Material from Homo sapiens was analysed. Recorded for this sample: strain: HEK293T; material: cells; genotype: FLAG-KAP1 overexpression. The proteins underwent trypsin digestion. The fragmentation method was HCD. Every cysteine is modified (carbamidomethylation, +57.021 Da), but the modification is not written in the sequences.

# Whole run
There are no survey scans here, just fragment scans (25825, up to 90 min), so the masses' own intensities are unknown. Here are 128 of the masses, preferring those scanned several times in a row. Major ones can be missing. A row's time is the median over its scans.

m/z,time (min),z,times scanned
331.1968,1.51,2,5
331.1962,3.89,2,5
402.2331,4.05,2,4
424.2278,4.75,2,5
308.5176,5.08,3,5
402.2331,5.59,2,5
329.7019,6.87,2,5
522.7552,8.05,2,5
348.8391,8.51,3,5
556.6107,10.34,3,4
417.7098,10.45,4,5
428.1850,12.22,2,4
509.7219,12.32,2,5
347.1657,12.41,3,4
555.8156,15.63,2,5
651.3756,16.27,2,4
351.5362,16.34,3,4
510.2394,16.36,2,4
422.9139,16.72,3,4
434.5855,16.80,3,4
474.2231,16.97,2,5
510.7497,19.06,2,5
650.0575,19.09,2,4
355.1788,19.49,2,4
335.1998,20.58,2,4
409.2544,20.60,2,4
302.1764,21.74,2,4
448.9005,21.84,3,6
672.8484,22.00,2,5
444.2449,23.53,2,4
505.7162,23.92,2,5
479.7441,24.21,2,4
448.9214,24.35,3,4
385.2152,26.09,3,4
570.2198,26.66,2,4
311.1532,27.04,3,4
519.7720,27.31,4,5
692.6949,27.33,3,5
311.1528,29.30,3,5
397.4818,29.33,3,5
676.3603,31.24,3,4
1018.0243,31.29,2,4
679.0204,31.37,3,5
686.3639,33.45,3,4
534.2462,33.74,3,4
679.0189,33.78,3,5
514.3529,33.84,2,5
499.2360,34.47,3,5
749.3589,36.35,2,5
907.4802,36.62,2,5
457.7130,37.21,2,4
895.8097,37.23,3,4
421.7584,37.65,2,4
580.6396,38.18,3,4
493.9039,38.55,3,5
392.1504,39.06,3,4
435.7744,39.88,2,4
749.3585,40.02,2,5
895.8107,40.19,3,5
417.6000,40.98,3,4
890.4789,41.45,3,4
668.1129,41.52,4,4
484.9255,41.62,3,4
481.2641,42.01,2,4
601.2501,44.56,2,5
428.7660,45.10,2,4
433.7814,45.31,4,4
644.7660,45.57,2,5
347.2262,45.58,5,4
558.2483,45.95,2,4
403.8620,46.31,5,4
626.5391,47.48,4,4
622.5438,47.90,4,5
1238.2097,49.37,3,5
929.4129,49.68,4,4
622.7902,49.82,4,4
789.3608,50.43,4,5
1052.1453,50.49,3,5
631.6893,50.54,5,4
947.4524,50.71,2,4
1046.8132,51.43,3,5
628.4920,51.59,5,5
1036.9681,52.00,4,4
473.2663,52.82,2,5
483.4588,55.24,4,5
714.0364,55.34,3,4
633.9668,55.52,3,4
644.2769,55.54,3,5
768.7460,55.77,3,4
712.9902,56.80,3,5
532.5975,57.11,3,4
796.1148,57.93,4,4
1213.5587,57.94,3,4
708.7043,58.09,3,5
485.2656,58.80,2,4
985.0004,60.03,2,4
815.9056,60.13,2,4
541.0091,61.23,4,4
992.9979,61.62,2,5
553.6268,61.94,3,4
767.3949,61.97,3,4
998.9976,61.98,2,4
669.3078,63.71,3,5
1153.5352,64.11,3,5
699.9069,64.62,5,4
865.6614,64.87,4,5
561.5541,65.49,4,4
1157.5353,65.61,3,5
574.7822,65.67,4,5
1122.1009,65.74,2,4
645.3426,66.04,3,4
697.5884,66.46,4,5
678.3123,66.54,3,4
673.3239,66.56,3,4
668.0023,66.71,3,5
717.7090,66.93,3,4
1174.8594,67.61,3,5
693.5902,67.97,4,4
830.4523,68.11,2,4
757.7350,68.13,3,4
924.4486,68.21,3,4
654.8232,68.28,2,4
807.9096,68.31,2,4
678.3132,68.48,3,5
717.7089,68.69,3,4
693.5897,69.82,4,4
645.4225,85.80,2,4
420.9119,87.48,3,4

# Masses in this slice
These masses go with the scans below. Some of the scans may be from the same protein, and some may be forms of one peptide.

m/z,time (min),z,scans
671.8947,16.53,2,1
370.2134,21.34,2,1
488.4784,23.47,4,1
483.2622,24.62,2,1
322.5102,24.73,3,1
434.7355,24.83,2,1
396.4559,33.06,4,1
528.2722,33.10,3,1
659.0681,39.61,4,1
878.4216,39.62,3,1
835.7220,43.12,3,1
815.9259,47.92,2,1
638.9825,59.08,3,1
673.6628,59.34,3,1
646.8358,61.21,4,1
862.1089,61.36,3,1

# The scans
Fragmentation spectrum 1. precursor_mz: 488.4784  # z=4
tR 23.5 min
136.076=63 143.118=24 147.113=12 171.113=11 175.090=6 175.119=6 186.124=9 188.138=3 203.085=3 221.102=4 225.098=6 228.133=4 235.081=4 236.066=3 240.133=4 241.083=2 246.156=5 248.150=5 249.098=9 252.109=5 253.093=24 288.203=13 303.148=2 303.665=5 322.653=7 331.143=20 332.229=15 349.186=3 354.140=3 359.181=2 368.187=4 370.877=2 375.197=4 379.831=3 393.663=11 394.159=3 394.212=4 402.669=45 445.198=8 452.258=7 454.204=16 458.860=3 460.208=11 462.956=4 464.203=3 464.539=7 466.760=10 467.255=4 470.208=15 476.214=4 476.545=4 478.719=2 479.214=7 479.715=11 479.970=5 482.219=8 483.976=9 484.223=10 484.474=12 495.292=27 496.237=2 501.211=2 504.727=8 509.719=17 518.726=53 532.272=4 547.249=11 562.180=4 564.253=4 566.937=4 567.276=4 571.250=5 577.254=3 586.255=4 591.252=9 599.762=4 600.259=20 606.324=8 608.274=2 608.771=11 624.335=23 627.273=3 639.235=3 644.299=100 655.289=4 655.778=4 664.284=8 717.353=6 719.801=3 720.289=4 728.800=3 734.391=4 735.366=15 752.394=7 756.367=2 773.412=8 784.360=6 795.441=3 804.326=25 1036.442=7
Assignments: {"y(1)": 147.11, "y(3)": 332.23, "y(4)": 495.29, "y(4)++": 248.15, "y(5)": 624.34, "y(6)": 752.39, "y(14)+++": 566.94, "b(2)": 253.09, "b(3)": 354.14, "b(8)++": 454.20, "b(9)": 1036.44, "b(9)++": 518.73, "b(10)++": 600.26, "b(11)++": 664.28, "b(12)++": 728.80, "y(5)-H2O": 606.32, "y(5)-H2O++": 303.67, "y(6)-NH3": 735.37, "y(6)-NH3++": 368.19, "b(2)-H2O": 235.08, "b(8)-H2O++": 445.20, "b(9)-H2O++": 509.72, "b(10)-H2O++": 591.25, "b(11)-NH3++": 655.78, "b(12)-H2O++": 719.80, "b(12)-NH3++": 720.29, "a(2)": 225.10, "precursor-H2O++++": 483.98, "precursor-NH3++++": 484.22, "internal GK": 186.12, "internal YGK": 349.19, "imm Y": 136.08, "precursor-NH3++++ M+1": 484.47, "y(14)+++ M+1": 567.28}
Best hit: DHTGREPNEYQEYGKK - 0.99
Source protein: Zinc finger protein 627 (ZNF627, Q7L945)
Likely also present: GICPGDEAR, 2+, precursor 487.72. Ions: b(2) 171.11, y(1) 175.12, y(2) 246.16, b(3) 331.14, y(3) 375.20, y(5) 547.25, y(6) 644.30, y(7) 804.33

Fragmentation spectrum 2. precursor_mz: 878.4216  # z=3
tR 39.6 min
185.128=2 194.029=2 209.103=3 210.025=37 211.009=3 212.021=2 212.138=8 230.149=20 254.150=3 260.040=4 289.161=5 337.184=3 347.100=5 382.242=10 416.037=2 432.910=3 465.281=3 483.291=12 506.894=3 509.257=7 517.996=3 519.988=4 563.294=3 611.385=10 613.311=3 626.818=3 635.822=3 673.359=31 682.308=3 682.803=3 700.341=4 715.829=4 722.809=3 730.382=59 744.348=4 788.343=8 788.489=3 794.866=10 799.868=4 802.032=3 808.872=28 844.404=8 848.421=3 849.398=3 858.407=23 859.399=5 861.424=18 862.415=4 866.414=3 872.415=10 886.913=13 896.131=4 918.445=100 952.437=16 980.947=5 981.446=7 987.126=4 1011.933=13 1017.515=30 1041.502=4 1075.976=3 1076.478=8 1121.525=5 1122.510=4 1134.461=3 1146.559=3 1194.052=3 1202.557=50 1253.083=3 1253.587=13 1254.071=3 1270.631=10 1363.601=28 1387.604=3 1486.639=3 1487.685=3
Assignments: {"y(2)": 289.16, "y(6)": 673.36, "y(6)++": 337.18, "y(7)": 730.38, "y(8)": 861.42, "y(9)": 918.45, "y(10)": 1017.52, "y(10)++": 509.26, "y(11)": 1146.56, "y(13)": 1363.60, "y(13)++": 682.31, "y(19)++": 1011.93, "y(20)++": 1075.98, "y(23)++": 1202.56, "y(23)+++": 802.03, "y(24)++": 1253.08, "b(2)": 230.15, "b(5)": 483.29, "b(6)": 611.39, "b(12)": 1270.63, "b(12)++": 635.82, "b(13)++": 715.83, "b(14)": 1487.69, "b(14)++": 744.35, "b(15)++": 808.87, "b(16)++": 858.41, "b(17)++": 886.91, "b(18)++": 952.44, "b(19)++": 980.95, "y(8)-NH3": 844.40, "y(23)-NH3++": 1194.05, "b(2)-H2O": 212.14, "b(5)-H2O": 465.28, "b(12)-H2O++": 626.82, "b(15)-H2O++": 799.87, "b(16)-H2O++": 849.40, "precursor-H2O+++": 872.42, "internal PGV": 254.15, "internal CGE": 347.10, "internal PGVK": 382.24, "y(13)++ M+1": 682.80, "b(19)++ M+1": 981.45, "y(20)++ M+1": 1076.48}
Best hit: KTPGVKPCESSVCGEVGMGPSSLNR - 0.99
Source protein: Zinc finger protein 627 (ZNF627, Q7L945)

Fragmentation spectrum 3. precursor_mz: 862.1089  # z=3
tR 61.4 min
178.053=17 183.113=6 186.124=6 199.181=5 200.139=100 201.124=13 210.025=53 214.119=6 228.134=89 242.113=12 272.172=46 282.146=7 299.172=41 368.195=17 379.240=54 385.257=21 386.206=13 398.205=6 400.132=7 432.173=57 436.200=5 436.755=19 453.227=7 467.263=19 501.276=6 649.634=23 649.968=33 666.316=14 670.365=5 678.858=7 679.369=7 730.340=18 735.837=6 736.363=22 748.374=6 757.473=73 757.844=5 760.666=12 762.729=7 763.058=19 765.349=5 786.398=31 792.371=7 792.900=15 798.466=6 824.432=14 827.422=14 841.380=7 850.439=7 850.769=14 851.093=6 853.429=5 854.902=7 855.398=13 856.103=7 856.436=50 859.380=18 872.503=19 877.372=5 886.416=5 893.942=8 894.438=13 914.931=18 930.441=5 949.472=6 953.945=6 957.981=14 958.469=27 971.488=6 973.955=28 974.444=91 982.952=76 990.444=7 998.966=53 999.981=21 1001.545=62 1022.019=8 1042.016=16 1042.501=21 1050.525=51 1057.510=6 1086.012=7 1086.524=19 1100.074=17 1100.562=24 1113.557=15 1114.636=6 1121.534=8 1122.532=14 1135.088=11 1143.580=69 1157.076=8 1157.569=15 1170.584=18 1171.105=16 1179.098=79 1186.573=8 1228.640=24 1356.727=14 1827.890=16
Assignments: {"y(2)": 272.17, "y(3)": 385.26, "y(6)": 757.47, "y(6)++": 379.24, "y(7)": 872.50, "y(7)++": 436.76, "y(8)": 1001.55, "y(8)++": 501.28, "y(9)": 1114.64, "y(11)": 1356.73, "y(11)++": 678.86, "y(14)++": 893.94, "y(15)++": 957.98, "y(16)++": 1022.02, "y(17)++": 1050.53, "y(18)++": 1100.07, "y(19)++": 1143.58, "y(20)++": 1179.10, "y(20)+++": 786.40, "b(2)": 228.13, "b(3)": 299.17, "b(4)": 386.21, "b(10)": 1113.56, "b(20)++": 1157.08, "y(11)-NH3++": 670.37, "y(15)-NH3++": 949.47, "y(17)-NH3++": 1042.02, "y(20)-NH3++": 1170.58, "b(3)-NH3": 282.15, "b(4)-H2O": 368.20, "b(5)-H2O": 467.26, "b(17)-H2O++": 953.95, "a(2)": 200.14, "precursor-H2O+++": 856.10, "precursor-NH3+++": 856.44, "internal GK": 186.12, "y(14)++ M+1": 894.44, "b(20)++ M+1": 1157.57}
Best hit: NLASVGKQWEDQNIEDPFKIPR - 0.99
Source protein: Zinc finger protein 627 (ZNF627, Q7L945)

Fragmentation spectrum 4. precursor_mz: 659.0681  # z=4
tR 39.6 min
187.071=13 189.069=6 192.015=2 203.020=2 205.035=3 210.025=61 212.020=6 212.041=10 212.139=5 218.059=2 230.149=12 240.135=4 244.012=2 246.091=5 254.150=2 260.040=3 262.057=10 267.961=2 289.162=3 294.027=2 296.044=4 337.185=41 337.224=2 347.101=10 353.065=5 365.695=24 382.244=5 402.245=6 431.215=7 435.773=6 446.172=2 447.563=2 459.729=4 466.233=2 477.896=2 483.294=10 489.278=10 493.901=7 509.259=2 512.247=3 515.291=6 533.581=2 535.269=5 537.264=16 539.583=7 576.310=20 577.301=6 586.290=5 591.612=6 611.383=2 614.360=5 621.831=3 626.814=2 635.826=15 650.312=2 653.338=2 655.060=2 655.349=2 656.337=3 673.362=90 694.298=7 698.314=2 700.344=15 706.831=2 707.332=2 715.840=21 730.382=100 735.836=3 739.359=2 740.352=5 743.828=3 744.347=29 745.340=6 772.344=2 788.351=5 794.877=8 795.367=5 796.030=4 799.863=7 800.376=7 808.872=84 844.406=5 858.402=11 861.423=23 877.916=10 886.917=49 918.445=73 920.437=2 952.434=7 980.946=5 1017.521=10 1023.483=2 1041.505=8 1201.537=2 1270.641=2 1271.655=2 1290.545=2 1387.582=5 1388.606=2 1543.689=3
Same neutral mass as scan 2, at another charge and at about the same time. Shared peaks include scan 2's y(2), y(6), y(6)++, y(7), y(8), y(9), y(10) and y(10)++.
Assignments: {"y(2)": 289.16, "y(3)": 402.25, "y(4)": 489.28, "y(5)": 576.31, "y(6)": 673.36, "y(6)++": 337.19, "y(7)": 730.38, "y(7)++": 365.70, "y(8)": 861.42, "y(8)++": 431.22, "y(9)": 918.45, "y(9)++": 459.73, "y(10)": 1017.52, "y(10)++": 509.26, "b(2)": 230.15, "b(5)": 483.29, "b(6)": 611.38, "b(11)++": 586.29, "b(12)": 1270.64, "b(12)++": 635.83, "b(13)++": 715.84, "b(14)++": 744.35, "b(15)++": 808.87, "b(15)+++": 539.58, "b(16)++": 858.40, "b(17)++": 886.92, "b(17)+++": 591.61, "b(18)++": 952.43, "b(19)++": 980.95, "y(6)-H2O": 655.35, "y(6)-NH3": 656.34, "b(2)-H2O": 212.14, "b(12)-H2O++": 626.81, "b(13)-H2O++": 706.83, "b(13)-NH3++": 707.33, "b(14)-NH3++": 735.84, "b(15)-H2O++": 799.86, "b(17)-H2O++": 877.92, "internal GE": 187.07, "internal GM": 189.07, "internal CG": 218.06, "internal GMG": 246.09, "internal PGV": 254.15, "internal CGE": 347.10, "internal PGVK": 382.24, "internal VCGE": 446.17}
Best hit: KTPGVKPCESSVCGEVGMGPSSLNR - 0.99
Source protein: Zinc finger protein 627 (ZNF627, Q7L945)

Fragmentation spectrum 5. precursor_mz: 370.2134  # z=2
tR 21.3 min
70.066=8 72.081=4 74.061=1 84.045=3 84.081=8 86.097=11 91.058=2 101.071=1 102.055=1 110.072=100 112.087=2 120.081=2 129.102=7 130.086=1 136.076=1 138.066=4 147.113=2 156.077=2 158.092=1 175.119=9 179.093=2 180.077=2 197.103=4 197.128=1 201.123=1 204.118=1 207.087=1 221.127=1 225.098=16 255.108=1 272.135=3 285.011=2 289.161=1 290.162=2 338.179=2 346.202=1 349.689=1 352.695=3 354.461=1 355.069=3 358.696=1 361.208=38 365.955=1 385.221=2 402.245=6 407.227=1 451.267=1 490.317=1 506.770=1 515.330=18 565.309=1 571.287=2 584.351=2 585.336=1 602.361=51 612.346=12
Assignments: -
Best hit: unidentified

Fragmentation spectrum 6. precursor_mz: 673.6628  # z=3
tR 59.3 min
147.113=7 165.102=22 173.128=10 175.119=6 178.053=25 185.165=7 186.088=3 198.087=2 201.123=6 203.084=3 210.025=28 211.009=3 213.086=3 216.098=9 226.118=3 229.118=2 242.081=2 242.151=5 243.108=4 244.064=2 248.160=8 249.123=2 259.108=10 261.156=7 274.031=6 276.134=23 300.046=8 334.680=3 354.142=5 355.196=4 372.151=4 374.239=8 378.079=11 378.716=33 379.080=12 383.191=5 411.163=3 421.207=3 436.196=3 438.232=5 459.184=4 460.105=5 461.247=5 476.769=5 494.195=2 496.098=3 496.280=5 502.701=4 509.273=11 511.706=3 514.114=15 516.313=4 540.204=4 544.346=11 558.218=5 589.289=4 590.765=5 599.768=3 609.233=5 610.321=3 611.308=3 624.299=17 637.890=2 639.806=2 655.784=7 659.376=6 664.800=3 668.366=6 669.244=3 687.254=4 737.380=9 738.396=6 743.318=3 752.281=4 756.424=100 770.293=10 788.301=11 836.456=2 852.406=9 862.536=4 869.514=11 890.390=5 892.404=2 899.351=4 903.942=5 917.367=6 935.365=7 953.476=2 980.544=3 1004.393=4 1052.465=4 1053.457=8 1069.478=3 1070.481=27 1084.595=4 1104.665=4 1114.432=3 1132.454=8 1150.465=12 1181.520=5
Assignments: {"y(1)": 147.11, "y(2)": 261.16, "y(3)": 374.24, "y(5)": 544.35, "y(6)": 659.38, "y(7)": 756.42, "y(7)++": 378.72, "y(8)": 869.51, "y(10)": 1084.60, "b(4)": 372.15, "b(6)": 558.22, "b(7)": 687.25, "b(8)": 788.30, "b(9)": 935.37, "b(11)": 1150.47, "y(9)-NH3": 980.54, "b(4)-H2O": 354.14, "b(5)-H2O": 411.16, "b(6)-H2O": 540.20, "b(7)-H2O": 669.24, "b(8)-H2O": 770.29, "b(9)-H2O": 917.37, "b(10)-H2O": 1004.39, "b(11)-H2O": 1132.45, "a(3)": 216.10, "internal GGQ": 243.11, "internal IPDG": 383.19, "internal PDGIL": 496.28, "internal PDGILN": 610.32}
Best hit: EGGQGEETFSQIPDGILNK - 0.99
Source protein: Zinc finger protein 627 (ZNF627, Q7L945)

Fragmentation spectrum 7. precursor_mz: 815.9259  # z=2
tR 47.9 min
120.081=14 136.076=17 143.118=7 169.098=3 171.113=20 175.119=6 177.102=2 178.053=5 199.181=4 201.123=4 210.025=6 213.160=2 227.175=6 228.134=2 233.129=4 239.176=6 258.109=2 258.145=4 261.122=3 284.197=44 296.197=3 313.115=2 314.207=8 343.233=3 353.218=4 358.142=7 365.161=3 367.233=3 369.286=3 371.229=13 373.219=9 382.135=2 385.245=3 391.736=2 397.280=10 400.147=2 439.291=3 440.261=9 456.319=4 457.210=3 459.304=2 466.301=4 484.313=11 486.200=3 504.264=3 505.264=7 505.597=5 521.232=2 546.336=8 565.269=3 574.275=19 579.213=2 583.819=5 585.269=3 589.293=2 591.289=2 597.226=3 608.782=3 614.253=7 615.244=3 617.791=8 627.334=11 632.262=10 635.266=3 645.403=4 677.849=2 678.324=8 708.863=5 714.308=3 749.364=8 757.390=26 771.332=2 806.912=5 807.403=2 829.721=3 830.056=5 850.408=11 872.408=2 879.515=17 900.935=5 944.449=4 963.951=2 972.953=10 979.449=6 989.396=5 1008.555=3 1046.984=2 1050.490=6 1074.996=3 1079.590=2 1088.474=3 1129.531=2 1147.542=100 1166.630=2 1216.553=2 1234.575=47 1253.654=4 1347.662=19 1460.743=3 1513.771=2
Assignments: {"y(1)": 175.12, "y(10)": 1234.58, "y(10)++": 617.79, "y(11)": 1347.66, "y(12)": 1460.74, "b(2)": 171.11, "b(3)": 284.20, "b(4)": 397.28, "y(10)-H2O": 1216.55, "y(10)-H2O++": 608.78, "b(9)-NH3++": 505.26, "a(2)": 143.12, "a(4)": 369.29}
Best hit: LGLLEEKDQMEAVR - 0.90
Source protein: A-type potassium channel modulatory protein DPP6 (DPP6, P42658)

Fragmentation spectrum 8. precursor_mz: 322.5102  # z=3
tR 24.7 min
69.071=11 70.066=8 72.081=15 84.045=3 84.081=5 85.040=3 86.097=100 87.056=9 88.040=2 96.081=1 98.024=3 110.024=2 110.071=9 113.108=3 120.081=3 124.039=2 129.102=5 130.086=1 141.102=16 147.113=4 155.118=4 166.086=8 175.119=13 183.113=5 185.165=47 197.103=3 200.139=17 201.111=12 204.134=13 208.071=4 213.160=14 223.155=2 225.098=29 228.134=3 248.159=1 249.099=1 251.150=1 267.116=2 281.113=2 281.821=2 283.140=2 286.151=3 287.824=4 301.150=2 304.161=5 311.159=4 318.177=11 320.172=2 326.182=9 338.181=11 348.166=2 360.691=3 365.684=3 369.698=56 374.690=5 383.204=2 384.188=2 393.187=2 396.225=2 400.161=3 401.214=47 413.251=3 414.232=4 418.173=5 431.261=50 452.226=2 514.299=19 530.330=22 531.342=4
Assignments: {"y(1)": 175.12, "y(2)": 304.16, "y(3)": 401.21, "y(3)++": 201.11, "y(4)": 514.30, "y(5)++": 326.18, "y(6)++": 369.70, "b(2)": 228.13, "b(4)": 452.23, "y(2)-H2O": 286.15, "y(3)-H2O": 383.20, "y(3)-NH3": 384.19, "y(6)-H2O++": 360.69, "a(1)": 87.06, "a(2)": 200.14, "internal SH-CO": 197.10, "internal HI-CO": 223.16, "internal SH": 225.10, "internal HI": 251.15, "internal ISH-H2O": 320.17, "internal ISH": 338.18, "imm P": 70.07, "imm E-H2O": 84.05, "imm L/I": 86.10, "imm H": 110.07}
Best hit: NISHIPER - 0.99
Source protein: Zinc finger protein 627 (ZNF627, Q7L945)

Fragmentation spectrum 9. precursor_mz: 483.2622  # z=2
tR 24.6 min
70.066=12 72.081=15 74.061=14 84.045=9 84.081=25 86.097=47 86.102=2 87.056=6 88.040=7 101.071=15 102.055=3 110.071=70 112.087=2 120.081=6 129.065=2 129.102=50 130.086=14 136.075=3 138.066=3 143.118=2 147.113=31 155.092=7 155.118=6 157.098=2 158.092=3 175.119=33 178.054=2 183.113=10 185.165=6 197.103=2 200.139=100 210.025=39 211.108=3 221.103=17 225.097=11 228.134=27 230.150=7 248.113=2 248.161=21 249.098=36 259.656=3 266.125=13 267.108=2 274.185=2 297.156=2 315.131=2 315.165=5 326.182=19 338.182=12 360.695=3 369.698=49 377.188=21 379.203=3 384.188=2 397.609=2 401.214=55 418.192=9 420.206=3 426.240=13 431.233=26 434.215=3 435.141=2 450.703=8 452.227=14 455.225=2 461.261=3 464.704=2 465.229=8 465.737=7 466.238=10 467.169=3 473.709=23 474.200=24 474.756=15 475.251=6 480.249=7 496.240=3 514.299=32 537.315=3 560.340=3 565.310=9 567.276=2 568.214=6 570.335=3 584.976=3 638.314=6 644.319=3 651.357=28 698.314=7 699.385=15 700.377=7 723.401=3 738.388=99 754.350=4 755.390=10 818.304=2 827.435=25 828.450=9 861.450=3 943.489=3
Same neutral mass as scan 8, in a different charge state and at about the same time. Recurring here: that scan's b(2), b(4), y(1), y(3), y(4), y(5)++ and y(6)++.
Assignments: {"y(1)": 175.12, "y(3)": 401.21, "y(4)": 514.30, "y(5)": 651.36, "y(5)++": 326.18, "y(6)": 738.39, "y(6)++": 369.70, "y(7)++": 426.24, "b(2)": 228.13, "b(3)": 315.17, "b(4)": 452.23, "b(5)": 565.31, "y(1)-NH3": 158.09, "y(3)-NH3": 384.19, "y(6)-H2O++": 360.70, "b(2)-NH3": 211.11, "b(3)-H2O": 297.16, "b(4)-H2O": 434.22, "a(1)": 87.06, "a(2)": 200.14, "a(5)": 537.32, "internal SH-CO": 197.10, "internal SH": 225.10, "internal ISH": 338.18, "imm P": 70.07, "imm E-H2O": 84.05, "imm L/I": 86.10, "imm E": 102.06, "imm H": 110.07, "imm R-NH3": 112.09}
Best hit: NISHIPER - 0.99
Source protein: Zinc finger protein 627 (ZNF627, Q7L945)

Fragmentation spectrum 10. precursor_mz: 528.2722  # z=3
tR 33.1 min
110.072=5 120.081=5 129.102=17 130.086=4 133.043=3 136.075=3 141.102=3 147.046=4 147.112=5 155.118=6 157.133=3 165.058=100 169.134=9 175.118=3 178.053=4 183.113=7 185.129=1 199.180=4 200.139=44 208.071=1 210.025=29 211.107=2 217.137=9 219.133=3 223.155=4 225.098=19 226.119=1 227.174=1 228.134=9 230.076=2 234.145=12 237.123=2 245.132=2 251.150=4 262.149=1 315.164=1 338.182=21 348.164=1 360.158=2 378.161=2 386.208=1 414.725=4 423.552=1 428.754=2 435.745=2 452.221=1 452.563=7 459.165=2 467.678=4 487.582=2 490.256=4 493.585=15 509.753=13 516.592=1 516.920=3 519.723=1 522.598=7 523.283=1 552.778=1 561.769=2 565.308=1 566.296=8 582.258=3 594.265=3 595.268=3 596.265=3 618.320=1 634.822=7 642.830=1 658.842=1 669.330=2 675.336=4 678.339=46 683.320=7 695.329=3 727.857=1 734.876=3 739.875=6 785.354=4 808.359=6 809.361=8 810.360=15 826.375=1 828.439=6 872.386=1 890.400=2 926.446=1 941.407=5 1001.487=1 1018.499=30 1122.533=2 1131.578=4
Compared with scan 9, the neutral mass is about 617.28 Da heavier. The peaks in common include scan 9's b(2), b(3), b(4) and b(5). Shifted by that mass, divided by the ion's charge: scan 9's y(3) to 1018.50 (y(8) here), y(4) to 1131.58 (y(9) here), y(5)++ to 634.82 (y(10)++ here), y(6)++ to 678.34 (y(11)++ here), y(7)++ to 734.88 (y(12)++ here).
Assignments: {"y(1)": 147.11, "y(2)": 234.15, "y(8)": 1018.50, "y(8)++": 509.75, "y(9)": 1131.58, "y(9)++": 566.30, "y(10)++": 634.82, "y(10)+++": 423.55, "y(11)++": 678.34, "y(11)+++": 452.56, "y(12)++": 734.88, "y(12)+++": 490.26, "b(2)": 228.13, "b(3)": 315.16, "b(4)": 452.22, "b(5)": 565.31, "b(11)++": 675.34, "y(1)-H2O": 129.10, "y(1)-NH3": 130.09, "y(11)-H2O++": 669.33, "b(2)-NH3": 211.11, "a(2)": 200.14, "precursor-NH3+++": 522.60, "internal ISH": 338.18, "internal PERLCE": 785.35, "imm H": 110.07, "imm C(cam)": 133.04}
Best hit: NISHIPERLCESK - 0.99
Source protein: Zinc finger protein 627 (ZNF627, Q7L945)

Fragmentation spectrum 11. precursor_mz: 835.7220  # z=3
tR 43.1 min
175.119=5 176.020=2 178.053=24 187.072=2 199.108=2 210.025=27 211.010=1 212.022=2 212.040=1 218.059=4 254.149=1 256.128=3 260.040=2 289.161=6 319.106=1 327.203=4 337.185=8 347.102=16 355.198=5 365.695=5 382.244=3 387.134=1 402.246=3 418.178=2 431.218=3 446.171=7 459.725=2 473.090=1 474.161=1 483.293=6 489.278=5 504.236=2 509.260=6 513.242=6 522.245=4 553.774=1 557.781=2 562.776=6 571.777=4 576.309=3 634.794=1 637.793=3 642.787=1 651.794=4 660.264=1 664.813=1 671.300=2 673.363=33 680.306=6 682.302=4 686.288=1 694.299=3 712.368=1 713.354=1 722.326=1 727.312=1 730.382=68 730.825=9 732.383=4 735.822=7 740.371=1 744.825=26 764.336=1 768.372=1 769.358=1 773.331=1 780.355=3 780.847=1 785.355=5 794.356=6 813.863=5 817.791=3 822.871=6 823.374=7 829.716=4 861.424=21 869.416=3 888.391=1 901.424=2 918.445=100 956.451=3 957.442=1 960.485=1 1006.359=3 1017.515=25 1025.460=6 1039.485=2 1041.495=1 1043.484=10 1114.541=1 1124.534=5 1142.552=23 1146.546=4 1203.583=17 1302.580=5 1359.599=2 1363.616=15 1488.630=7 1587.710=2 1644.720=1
Relative to scan 2, the neutral mass is about 128.10 Da lighter. Shared peaks include scan 2's y(7), y(8), y(9), y(10), y(10)++, y(11), y(13) and y(13)++. Shifted by that mass, divided by the ion's charge: that scan's b(5) to 355.20 (b(4) here), b(6) to 483.29 (b(5) here), b(12) to 1142.55 (b(11) here), b(12)++ to 571.78 (b(11)++ here), b(13)++ to 651.79 (b(12)++ here).
Assignments: {"y(1)": 175.12, "y(2)": 289.16, "y(3)": 402.25, "y(4)": 489.28, "y(5)": 576.31, "y(6)": 673.36, "y(6)++": 337.19, "y(7)": 730.38, "y(7)++": 365.70, "y(8)": 861.42, "y(8)++": 431.22, "y(9)": 918.45, "y(9)++": 459.73, "y(10)": 1017.52, "y(10)++": 509.26, "y(11)": 1146.55, "y(12)": 1203.58, "y(13)": 1363.62, "y(13)++": 682.30, "b(2)": 199.11, "b(3)": 256.13, "b(4)": 355.20, "b(5)": 483.29, "b(7)": 740.37, "b(8)": 869.42, "b(9)": 956.45, "b(10)": 1043.48, "b(10)++": 522.25, "b(11)": 1142.55, "b(11)++": 571.78, "b(12)": 1302.58, "b(12)++": 651.79, "b(13)": 1359.60, "b(13)++": 680.31, "b(14)++": 744.83, "b(15)": 1587.71, "b(15)++": 794.36, "b(16)": 1644.72, "b(16)++": 822.87, "b(17)++": 888.39, "y(7)-H2O": 712.37, "y(7)-NH3": 713.35, "y(9)-NH3": 901.42, "b(10)-H2O++": 513.24, "b(11)-H2O": 1124.53, "b(11)-H2O++": 562.78, "b(12)-H2O++": 642.79, "b(13)-H2O++": 671.30, "b(14)-H2O++": 735.82, "b(15)-H2O++": 785.36, "b(16)-H2O++": 813.86, "a(4)": 327.20, "precursor-H2O+++": 829.72, "internal GE": 187.07, "internal CG": 218.06, "internal PGV": 254.15, "internal CGE": 347.10, "internal PGVK": 382.24, "internal PCE": 387.13, "internal VCGE": 446.17, "internal PCES": 474.16, "internal PCESSV": 660.26, "b(16)++ M+1": 823.37}
Best hit: TPGVKPCESSVCGEVGMGPSSLNR - 0.99
Source protein: Zinc finger protein 627 (ZNF627, Q7L945)

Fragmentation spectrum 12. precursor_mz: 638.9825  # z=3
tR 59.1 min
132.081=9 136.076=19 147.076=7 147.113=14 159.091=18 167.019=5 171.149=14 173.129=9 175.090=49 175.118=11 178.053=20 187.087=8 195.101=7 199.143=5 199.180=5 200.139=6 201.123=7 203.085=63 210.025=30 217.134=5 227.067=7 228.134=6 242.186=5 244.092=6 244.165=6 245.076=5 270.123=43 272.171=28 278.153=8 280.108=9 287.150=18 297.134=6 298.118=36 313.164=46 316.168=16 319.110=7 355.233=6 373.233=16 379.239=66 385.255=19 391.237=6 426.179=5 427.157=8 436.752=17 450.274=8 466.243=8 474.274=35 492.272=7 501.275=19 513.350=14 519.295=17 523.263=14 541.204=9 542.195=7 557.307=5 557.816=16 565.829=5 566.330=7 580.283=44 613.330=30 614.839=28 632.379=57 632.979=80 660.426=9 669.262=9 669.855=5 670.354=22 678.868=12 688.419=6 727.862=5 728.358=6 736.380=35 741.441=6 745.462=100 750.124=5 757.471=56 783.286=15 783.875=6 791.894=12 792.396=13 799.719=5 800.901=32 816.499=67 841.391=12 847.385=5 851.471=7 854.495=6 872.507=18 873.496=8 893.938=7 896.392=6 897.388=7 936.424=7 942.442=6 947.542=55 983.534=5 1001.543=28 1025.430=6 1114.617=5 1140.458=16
Relative to scan 3, the neutral mass is about 669.38 Da lighter. Recurring here: that scan's y(6)++, y(7), y(7)++, y(8), y(8)++, y(9), y(11)++ and y(14)++.
Assignments: {"y(1)": 175.12, "y(2)": 272.17, "y(3)": 385.26, "y(4)": 513.35, "y(6)": 757.47, "y(6)++": 379.24, "y(7)": 872.51, "y(7)++": 436.75, "y(8)": 1001.54, "y(8)++": 501.28, "y(9)": 1114.62, "y(9)++": 557.82, "y(10)++": 614.84, "y(11)++": 678.87, "y(12)++": 736.38, "y(13)++": 800.90, "y(14)++": 893.94, "y(7)-H2O": 854.50, "y(8)-H2O": 983.53, "y(8)-H2O++": 492.27, "y(11)-H2O++": 669.86, "y(11)-NH3++": 670.35, "y(12)-NH3++": 727.86, "y(13)-H2O++": 791.89, "y(13)-NH3++": 792.40, "b(2)-H2O": 297.13, "b(2)-NH3": 298.12, "b(3)-H2O": 426.18, "b(3)-NH3": 427.16, "b(4)-H2O": 541.20, "b(5)-H2O": 669.26, "b(7)-H2O": 896.39, "b(8)-H2O": 1025.43, "b(9)-H2O": 1140.46, "a(2)": 287.15, "precursor-H2O+++": 632.98, "internal NI-CO": 200.14, "internal ED-H2O": 227.07, "internal NI": 228.13, "internal KI": 242.19, "internal DQ": 244.09, "internal ED": 245.08, "imm W": 159.09, "y(12)-NH3++ M+1": 728.36}
Best hit: QWEDQNIEDPFKIPR - 0.99
Source protein: Zinc finger protein 627 (ZNF627, Q7L945)

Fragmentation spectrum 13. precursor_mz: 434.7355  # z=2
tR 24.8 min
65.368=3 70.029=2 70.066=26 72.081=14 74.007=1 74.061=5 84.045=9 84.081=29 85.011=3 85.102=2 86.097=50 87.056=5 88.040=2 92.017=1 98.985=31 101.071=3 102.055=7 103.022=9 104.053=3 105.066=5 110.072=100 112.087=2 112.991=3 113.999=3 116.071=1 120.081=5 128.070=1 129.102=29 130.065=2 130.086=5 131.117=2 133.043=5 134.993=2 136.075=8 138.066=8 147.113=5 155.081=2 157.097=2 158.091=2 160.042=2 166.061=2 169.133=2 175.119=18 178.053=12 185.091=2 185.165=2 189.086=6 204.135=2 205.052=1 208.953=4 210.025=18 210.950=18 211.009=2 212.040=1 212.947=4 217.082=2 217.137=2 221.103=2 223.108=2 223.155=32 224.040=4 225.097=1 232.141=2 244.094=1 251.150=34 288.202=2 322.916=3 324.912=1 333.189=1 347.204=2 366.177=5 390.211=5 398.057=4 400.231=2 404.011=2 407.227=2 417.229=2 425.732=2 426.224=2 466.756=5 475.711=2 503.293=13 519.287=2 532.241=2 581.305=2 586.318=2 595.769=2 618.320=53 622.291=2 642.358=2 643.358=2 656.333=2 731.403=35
Assignments: {"y(1)": 175.12, "y(3)": 390.21, "y(4)": 503.29, "y(5)": 618.32, "y(6)": 731.40, "b(2)": 251.15, "b(3)": 366.18, "y(1)-NH3": 158.09, "a(2)": 223.16, "precursor-H2O++": 425.73, "precursor-NH3++": 426.22, "imm Q-NH3": 84.05, "imm L/I": 86.10, "imm D": 88.04, "imm Q": 101.07, "imm H": 110.07, "imm R-NH3": 112.09}
Best hit: HLDLSQR - 0.98
Source protein: Zinc finger protein 585B (ZNF585B, Q52M93)

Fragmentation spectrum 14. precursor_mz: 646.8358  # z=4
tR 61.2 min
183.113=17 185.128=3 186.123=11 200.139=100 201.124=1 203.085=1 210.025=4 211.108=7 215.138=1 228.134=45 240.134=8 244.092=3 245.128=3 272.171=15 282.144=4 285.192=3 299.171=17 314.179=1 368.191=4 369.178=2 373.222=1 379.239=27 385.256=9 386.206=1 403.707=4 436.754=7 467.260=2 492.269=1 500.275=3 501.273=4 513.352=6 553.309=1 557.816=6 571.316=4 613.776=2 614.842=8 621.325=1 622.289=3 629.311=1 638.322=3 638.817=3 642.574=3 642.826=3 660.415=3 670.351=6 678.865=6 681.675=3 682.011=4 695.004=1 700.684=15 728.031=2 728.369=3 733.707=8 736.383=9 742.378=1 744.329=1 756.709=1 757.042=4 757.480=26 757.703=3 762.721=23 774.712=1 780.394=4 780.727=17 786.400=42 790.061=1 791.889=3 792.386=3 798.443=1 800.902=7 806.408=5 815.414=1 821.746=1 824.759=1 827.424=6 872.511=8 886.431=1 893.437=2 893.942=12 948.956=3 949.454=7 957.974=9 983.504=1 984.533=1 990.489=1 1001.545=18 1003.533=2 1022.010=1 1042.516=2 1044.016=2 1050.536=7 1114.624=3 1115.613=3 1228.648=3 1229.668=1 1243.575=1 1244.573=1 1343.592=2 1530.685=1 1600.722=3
Same neutral mass as scan 3, at another charge and at about the same time. Recurring here: scan 3's y(8)++, y(9), y(11)++, y(14)++, y(15)++, y(16)++, y(17)++ and y(20)+++.
Assignments: {"y(2)": 272.17, "y(3)": 385.26, "y(4)": 513.35, "y(5)": 660.42, "y(6)": 757.48, "y(6)++": 379.24, "y(7)": 872.51, "y(7)++": 436.75, "y(8)": 1001.55, "y(8)++": 501.27, "y(9)": 1114.62, "y(9)++": 557.82, "y(10)": 1228.65, "y(10)++": 614.84, "y(11)++": 678.87, "y(12)++": 736.38, "y(13)++": 800.90, "y(14)++": 893.94, "y(15)++": 957.97, "y(16)++": 1022.01, "y(16)+++": 681.68, "y(17)++": 1050.54, "y(17)+++": 700.68, "y(18)+++": 733.71, "y(19)+++": 762.72, "y(20)+++": 786.40, "b(2)": 228.13, "b(3)": 299.17, "b(4)": 386.21, "b(8)": 798.44, "b(9)": 984.53, "b(14)++": 792.39, "y(8)-H2O++": 492.27, "y(11)-NH3++": 670.35, "y(13)-H2O++": 791.89, "y(15)-H2O++": 948.96, "y(15)-NH3++": 949.45, "b(2)-NH3": 211.11, "b(3)-NH3": 282.14, "b(4)-H2O": 368.19, "b(4)-NH3": 369.18, "b(5)-H2O": 467.26, "a(2)": 200.14, "precursor-NH3++++": 642.57, "internal LA": 185.13, "internal GK": 186.12, "internal DQ": 244.09, "internal PF": 245.13, "internal VGK": 285.19, "internal GKQ": 314.18, "internal PFK": 373.22, "precursor-NH3++++ M+1": 642.83, "y(16)+++ M+1": 682.01}
Best hit: NLASVGKQWEDQNIEDPFKIPR - 0.99
Source protein: Zinc finger protein 627 (ZNF627, Q7L945)

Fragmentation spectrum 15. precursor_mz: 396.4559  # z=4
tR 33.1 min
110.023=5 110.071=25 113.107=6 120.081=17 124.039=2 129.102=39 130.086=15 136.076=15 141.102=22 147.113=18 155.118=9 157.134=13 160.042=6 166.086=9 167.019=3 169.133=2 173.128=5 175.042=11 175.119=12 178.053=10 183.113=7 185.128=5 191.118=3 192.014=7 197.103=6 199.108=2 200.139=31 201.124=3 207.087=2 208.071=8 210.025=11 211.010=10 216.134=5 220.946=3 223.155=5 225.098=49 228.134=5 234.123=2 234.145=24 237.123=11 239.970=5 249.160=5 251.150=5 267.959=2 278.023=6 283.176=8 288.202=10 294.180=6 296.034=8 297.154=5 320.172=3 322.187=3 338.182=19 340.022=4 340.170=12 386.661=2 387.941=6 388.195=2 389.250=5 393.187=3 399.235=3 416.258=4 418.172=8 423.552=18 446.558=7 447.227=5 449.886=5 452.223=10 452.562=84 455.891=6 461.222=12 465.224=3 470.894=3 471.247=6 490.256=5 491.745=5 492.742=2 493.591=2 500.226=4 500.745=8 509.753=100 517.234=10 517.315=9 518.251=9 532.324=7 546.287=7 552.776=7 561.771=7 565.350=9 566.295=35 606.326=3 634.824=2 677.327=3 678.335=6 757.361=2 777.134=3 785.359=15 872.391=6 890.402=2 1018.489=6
Same neutral mass as scan 10, at another charge and at about the same time. Recurring here: that scan's y(8), y(8)++, y(9)++, y(10)++, y(10)+++, y(11)++, y(11)+++ and y(12)+++.
Assignments: {"y(1)": 147.11, "y(2)": 234.15, "y(7)++": 461.22, "y(8)": 1018.49, "y(8)++": 509.75, "y(8)+++": 340.17, "y(9)++": 566.30, "y(10)++": 634.82, "y(10)+++": 423.55, "y(11)++": 678.34, "y(11)+++": 452.56, "y(12)+++": 490.26, "b(2)": 228.13, "b(4)": 452.22, "y(1)-H2O": 129.10, "y(1)-NH3": 130.09, "y(2)-H2O": 216.13, "y(6)-NH3++": 388.20, "y(8)-H2O++": 500.75, "b(3)-H2O": 297.15, "a(2)": 200.14, "internal IS-CO": 173.13, "internal IS-H2O": 183.11, "internal SH-CO": 197.10, "internal IS": 201.12, "internal SH-H2O": 207.09, "internal HI-CO": 223.16, "internal SH": 225.10, "internal HI": 251.15, "internal ISH-H2O": 320.17, "internal ISH": 338.18, "internal ERL": 399.24, "internal PERLCE": 785.36, "imm H": 110.07}
Best hit: NISHIPERLCESK - 0.99
Source protein: Zinc finger protein 627 (ZNF627, Q7L945)

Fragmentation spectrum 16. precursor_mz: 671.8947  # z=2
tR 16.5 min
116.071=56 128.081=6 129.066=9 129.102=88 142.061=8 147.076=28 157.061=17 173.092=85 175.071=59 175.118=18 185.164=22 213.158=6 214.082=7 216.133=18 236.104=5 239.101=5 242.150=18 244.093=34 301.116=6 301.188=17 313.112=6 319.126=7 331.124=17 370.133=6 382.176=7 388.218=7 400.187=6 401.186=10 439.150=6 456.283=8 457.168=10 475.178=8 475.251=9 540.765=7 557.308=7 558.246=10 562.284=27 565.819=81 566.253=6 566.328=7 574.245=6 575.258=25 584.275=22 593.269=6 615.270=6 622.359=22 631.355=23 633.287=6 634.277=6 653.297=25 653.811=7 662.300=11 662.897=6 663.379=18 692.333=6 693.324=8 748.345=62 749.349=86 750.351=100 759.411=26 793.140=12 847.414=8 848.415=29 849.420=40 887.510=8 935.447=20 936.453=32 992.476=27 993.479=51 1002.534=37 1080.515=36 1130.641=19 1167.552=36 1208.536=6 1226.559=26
Assignments: {"y(1)": 175.12, "y(5)": 631.36, "y(6)": 759.41, "y(7)": 887.51, "y(8)": 1002.53, "y(9)": 1130.64, "y(9)++": 565.82, "y(10)++": 622.36, "b(2)": 213.16, "b(4)": 456.28, "y(9)-NH3++": 557.31, "a(2)": 185.16, "precursor-H2O++": 662.90, "precursor-NH3++": 663.38}
Best hit: VIKDKQTQLNR - 0.99
Source protein: RNA-binding protein 10 (RBM10, P98175)

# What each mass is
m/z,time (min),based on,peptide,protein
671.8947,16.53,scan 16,VIKDKQTQLNR,RBM10
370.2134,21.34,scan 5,not assigned,-
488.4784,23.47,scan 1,DHTGREPNEYQEYGKK,ZNF627
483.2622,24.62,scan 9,NISHIPER,ZNF627
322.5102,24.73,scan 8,NISHIPER,ZNF627
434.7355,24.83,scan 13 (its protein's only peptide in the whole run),HLDLSQR,ZNF585B (rests on one peptide)
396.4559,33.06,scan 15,NISHIPERLCESK,ZNF627
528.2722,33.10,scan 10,NISHIPERLCESK,ZNF627
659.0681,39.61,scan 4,KTPGVKPCESSVCGEVGMGPSSLNR,ZNF627
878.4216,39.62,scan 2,KTPGVKPCESSVCGEVGMGPSSLNR,ZNF627
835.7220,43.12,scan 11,TPGVKPCESSVCGEVGMGPSSLNR,ZNF627
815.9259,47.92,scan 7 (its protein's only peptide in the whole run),LGLLEEKDQMEAVR,DPP6 (rests on one peptide)
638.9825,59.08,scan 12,QWEDQNIEDPFKIPR,ZNF627
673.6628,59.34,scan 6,EGGQGEETFSQIPDGILNK,ZNF627
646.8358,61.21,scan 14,NLASVGKQWEDQNIEDPFKIPR,ZNF627
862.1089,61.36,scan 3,NLASVGKQWEDQNIEDPFKIPR,ZNF627

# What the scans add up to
- Scans 1, 2, 3, 4, 6, 8, 9, 10, 11, 12, 14 and 15: 8 peptides of Zinc finger protein 627 (ZNF627, Q7L945). These scans cover residues 39-60, 62-118 and 122-137 of its 461 residues.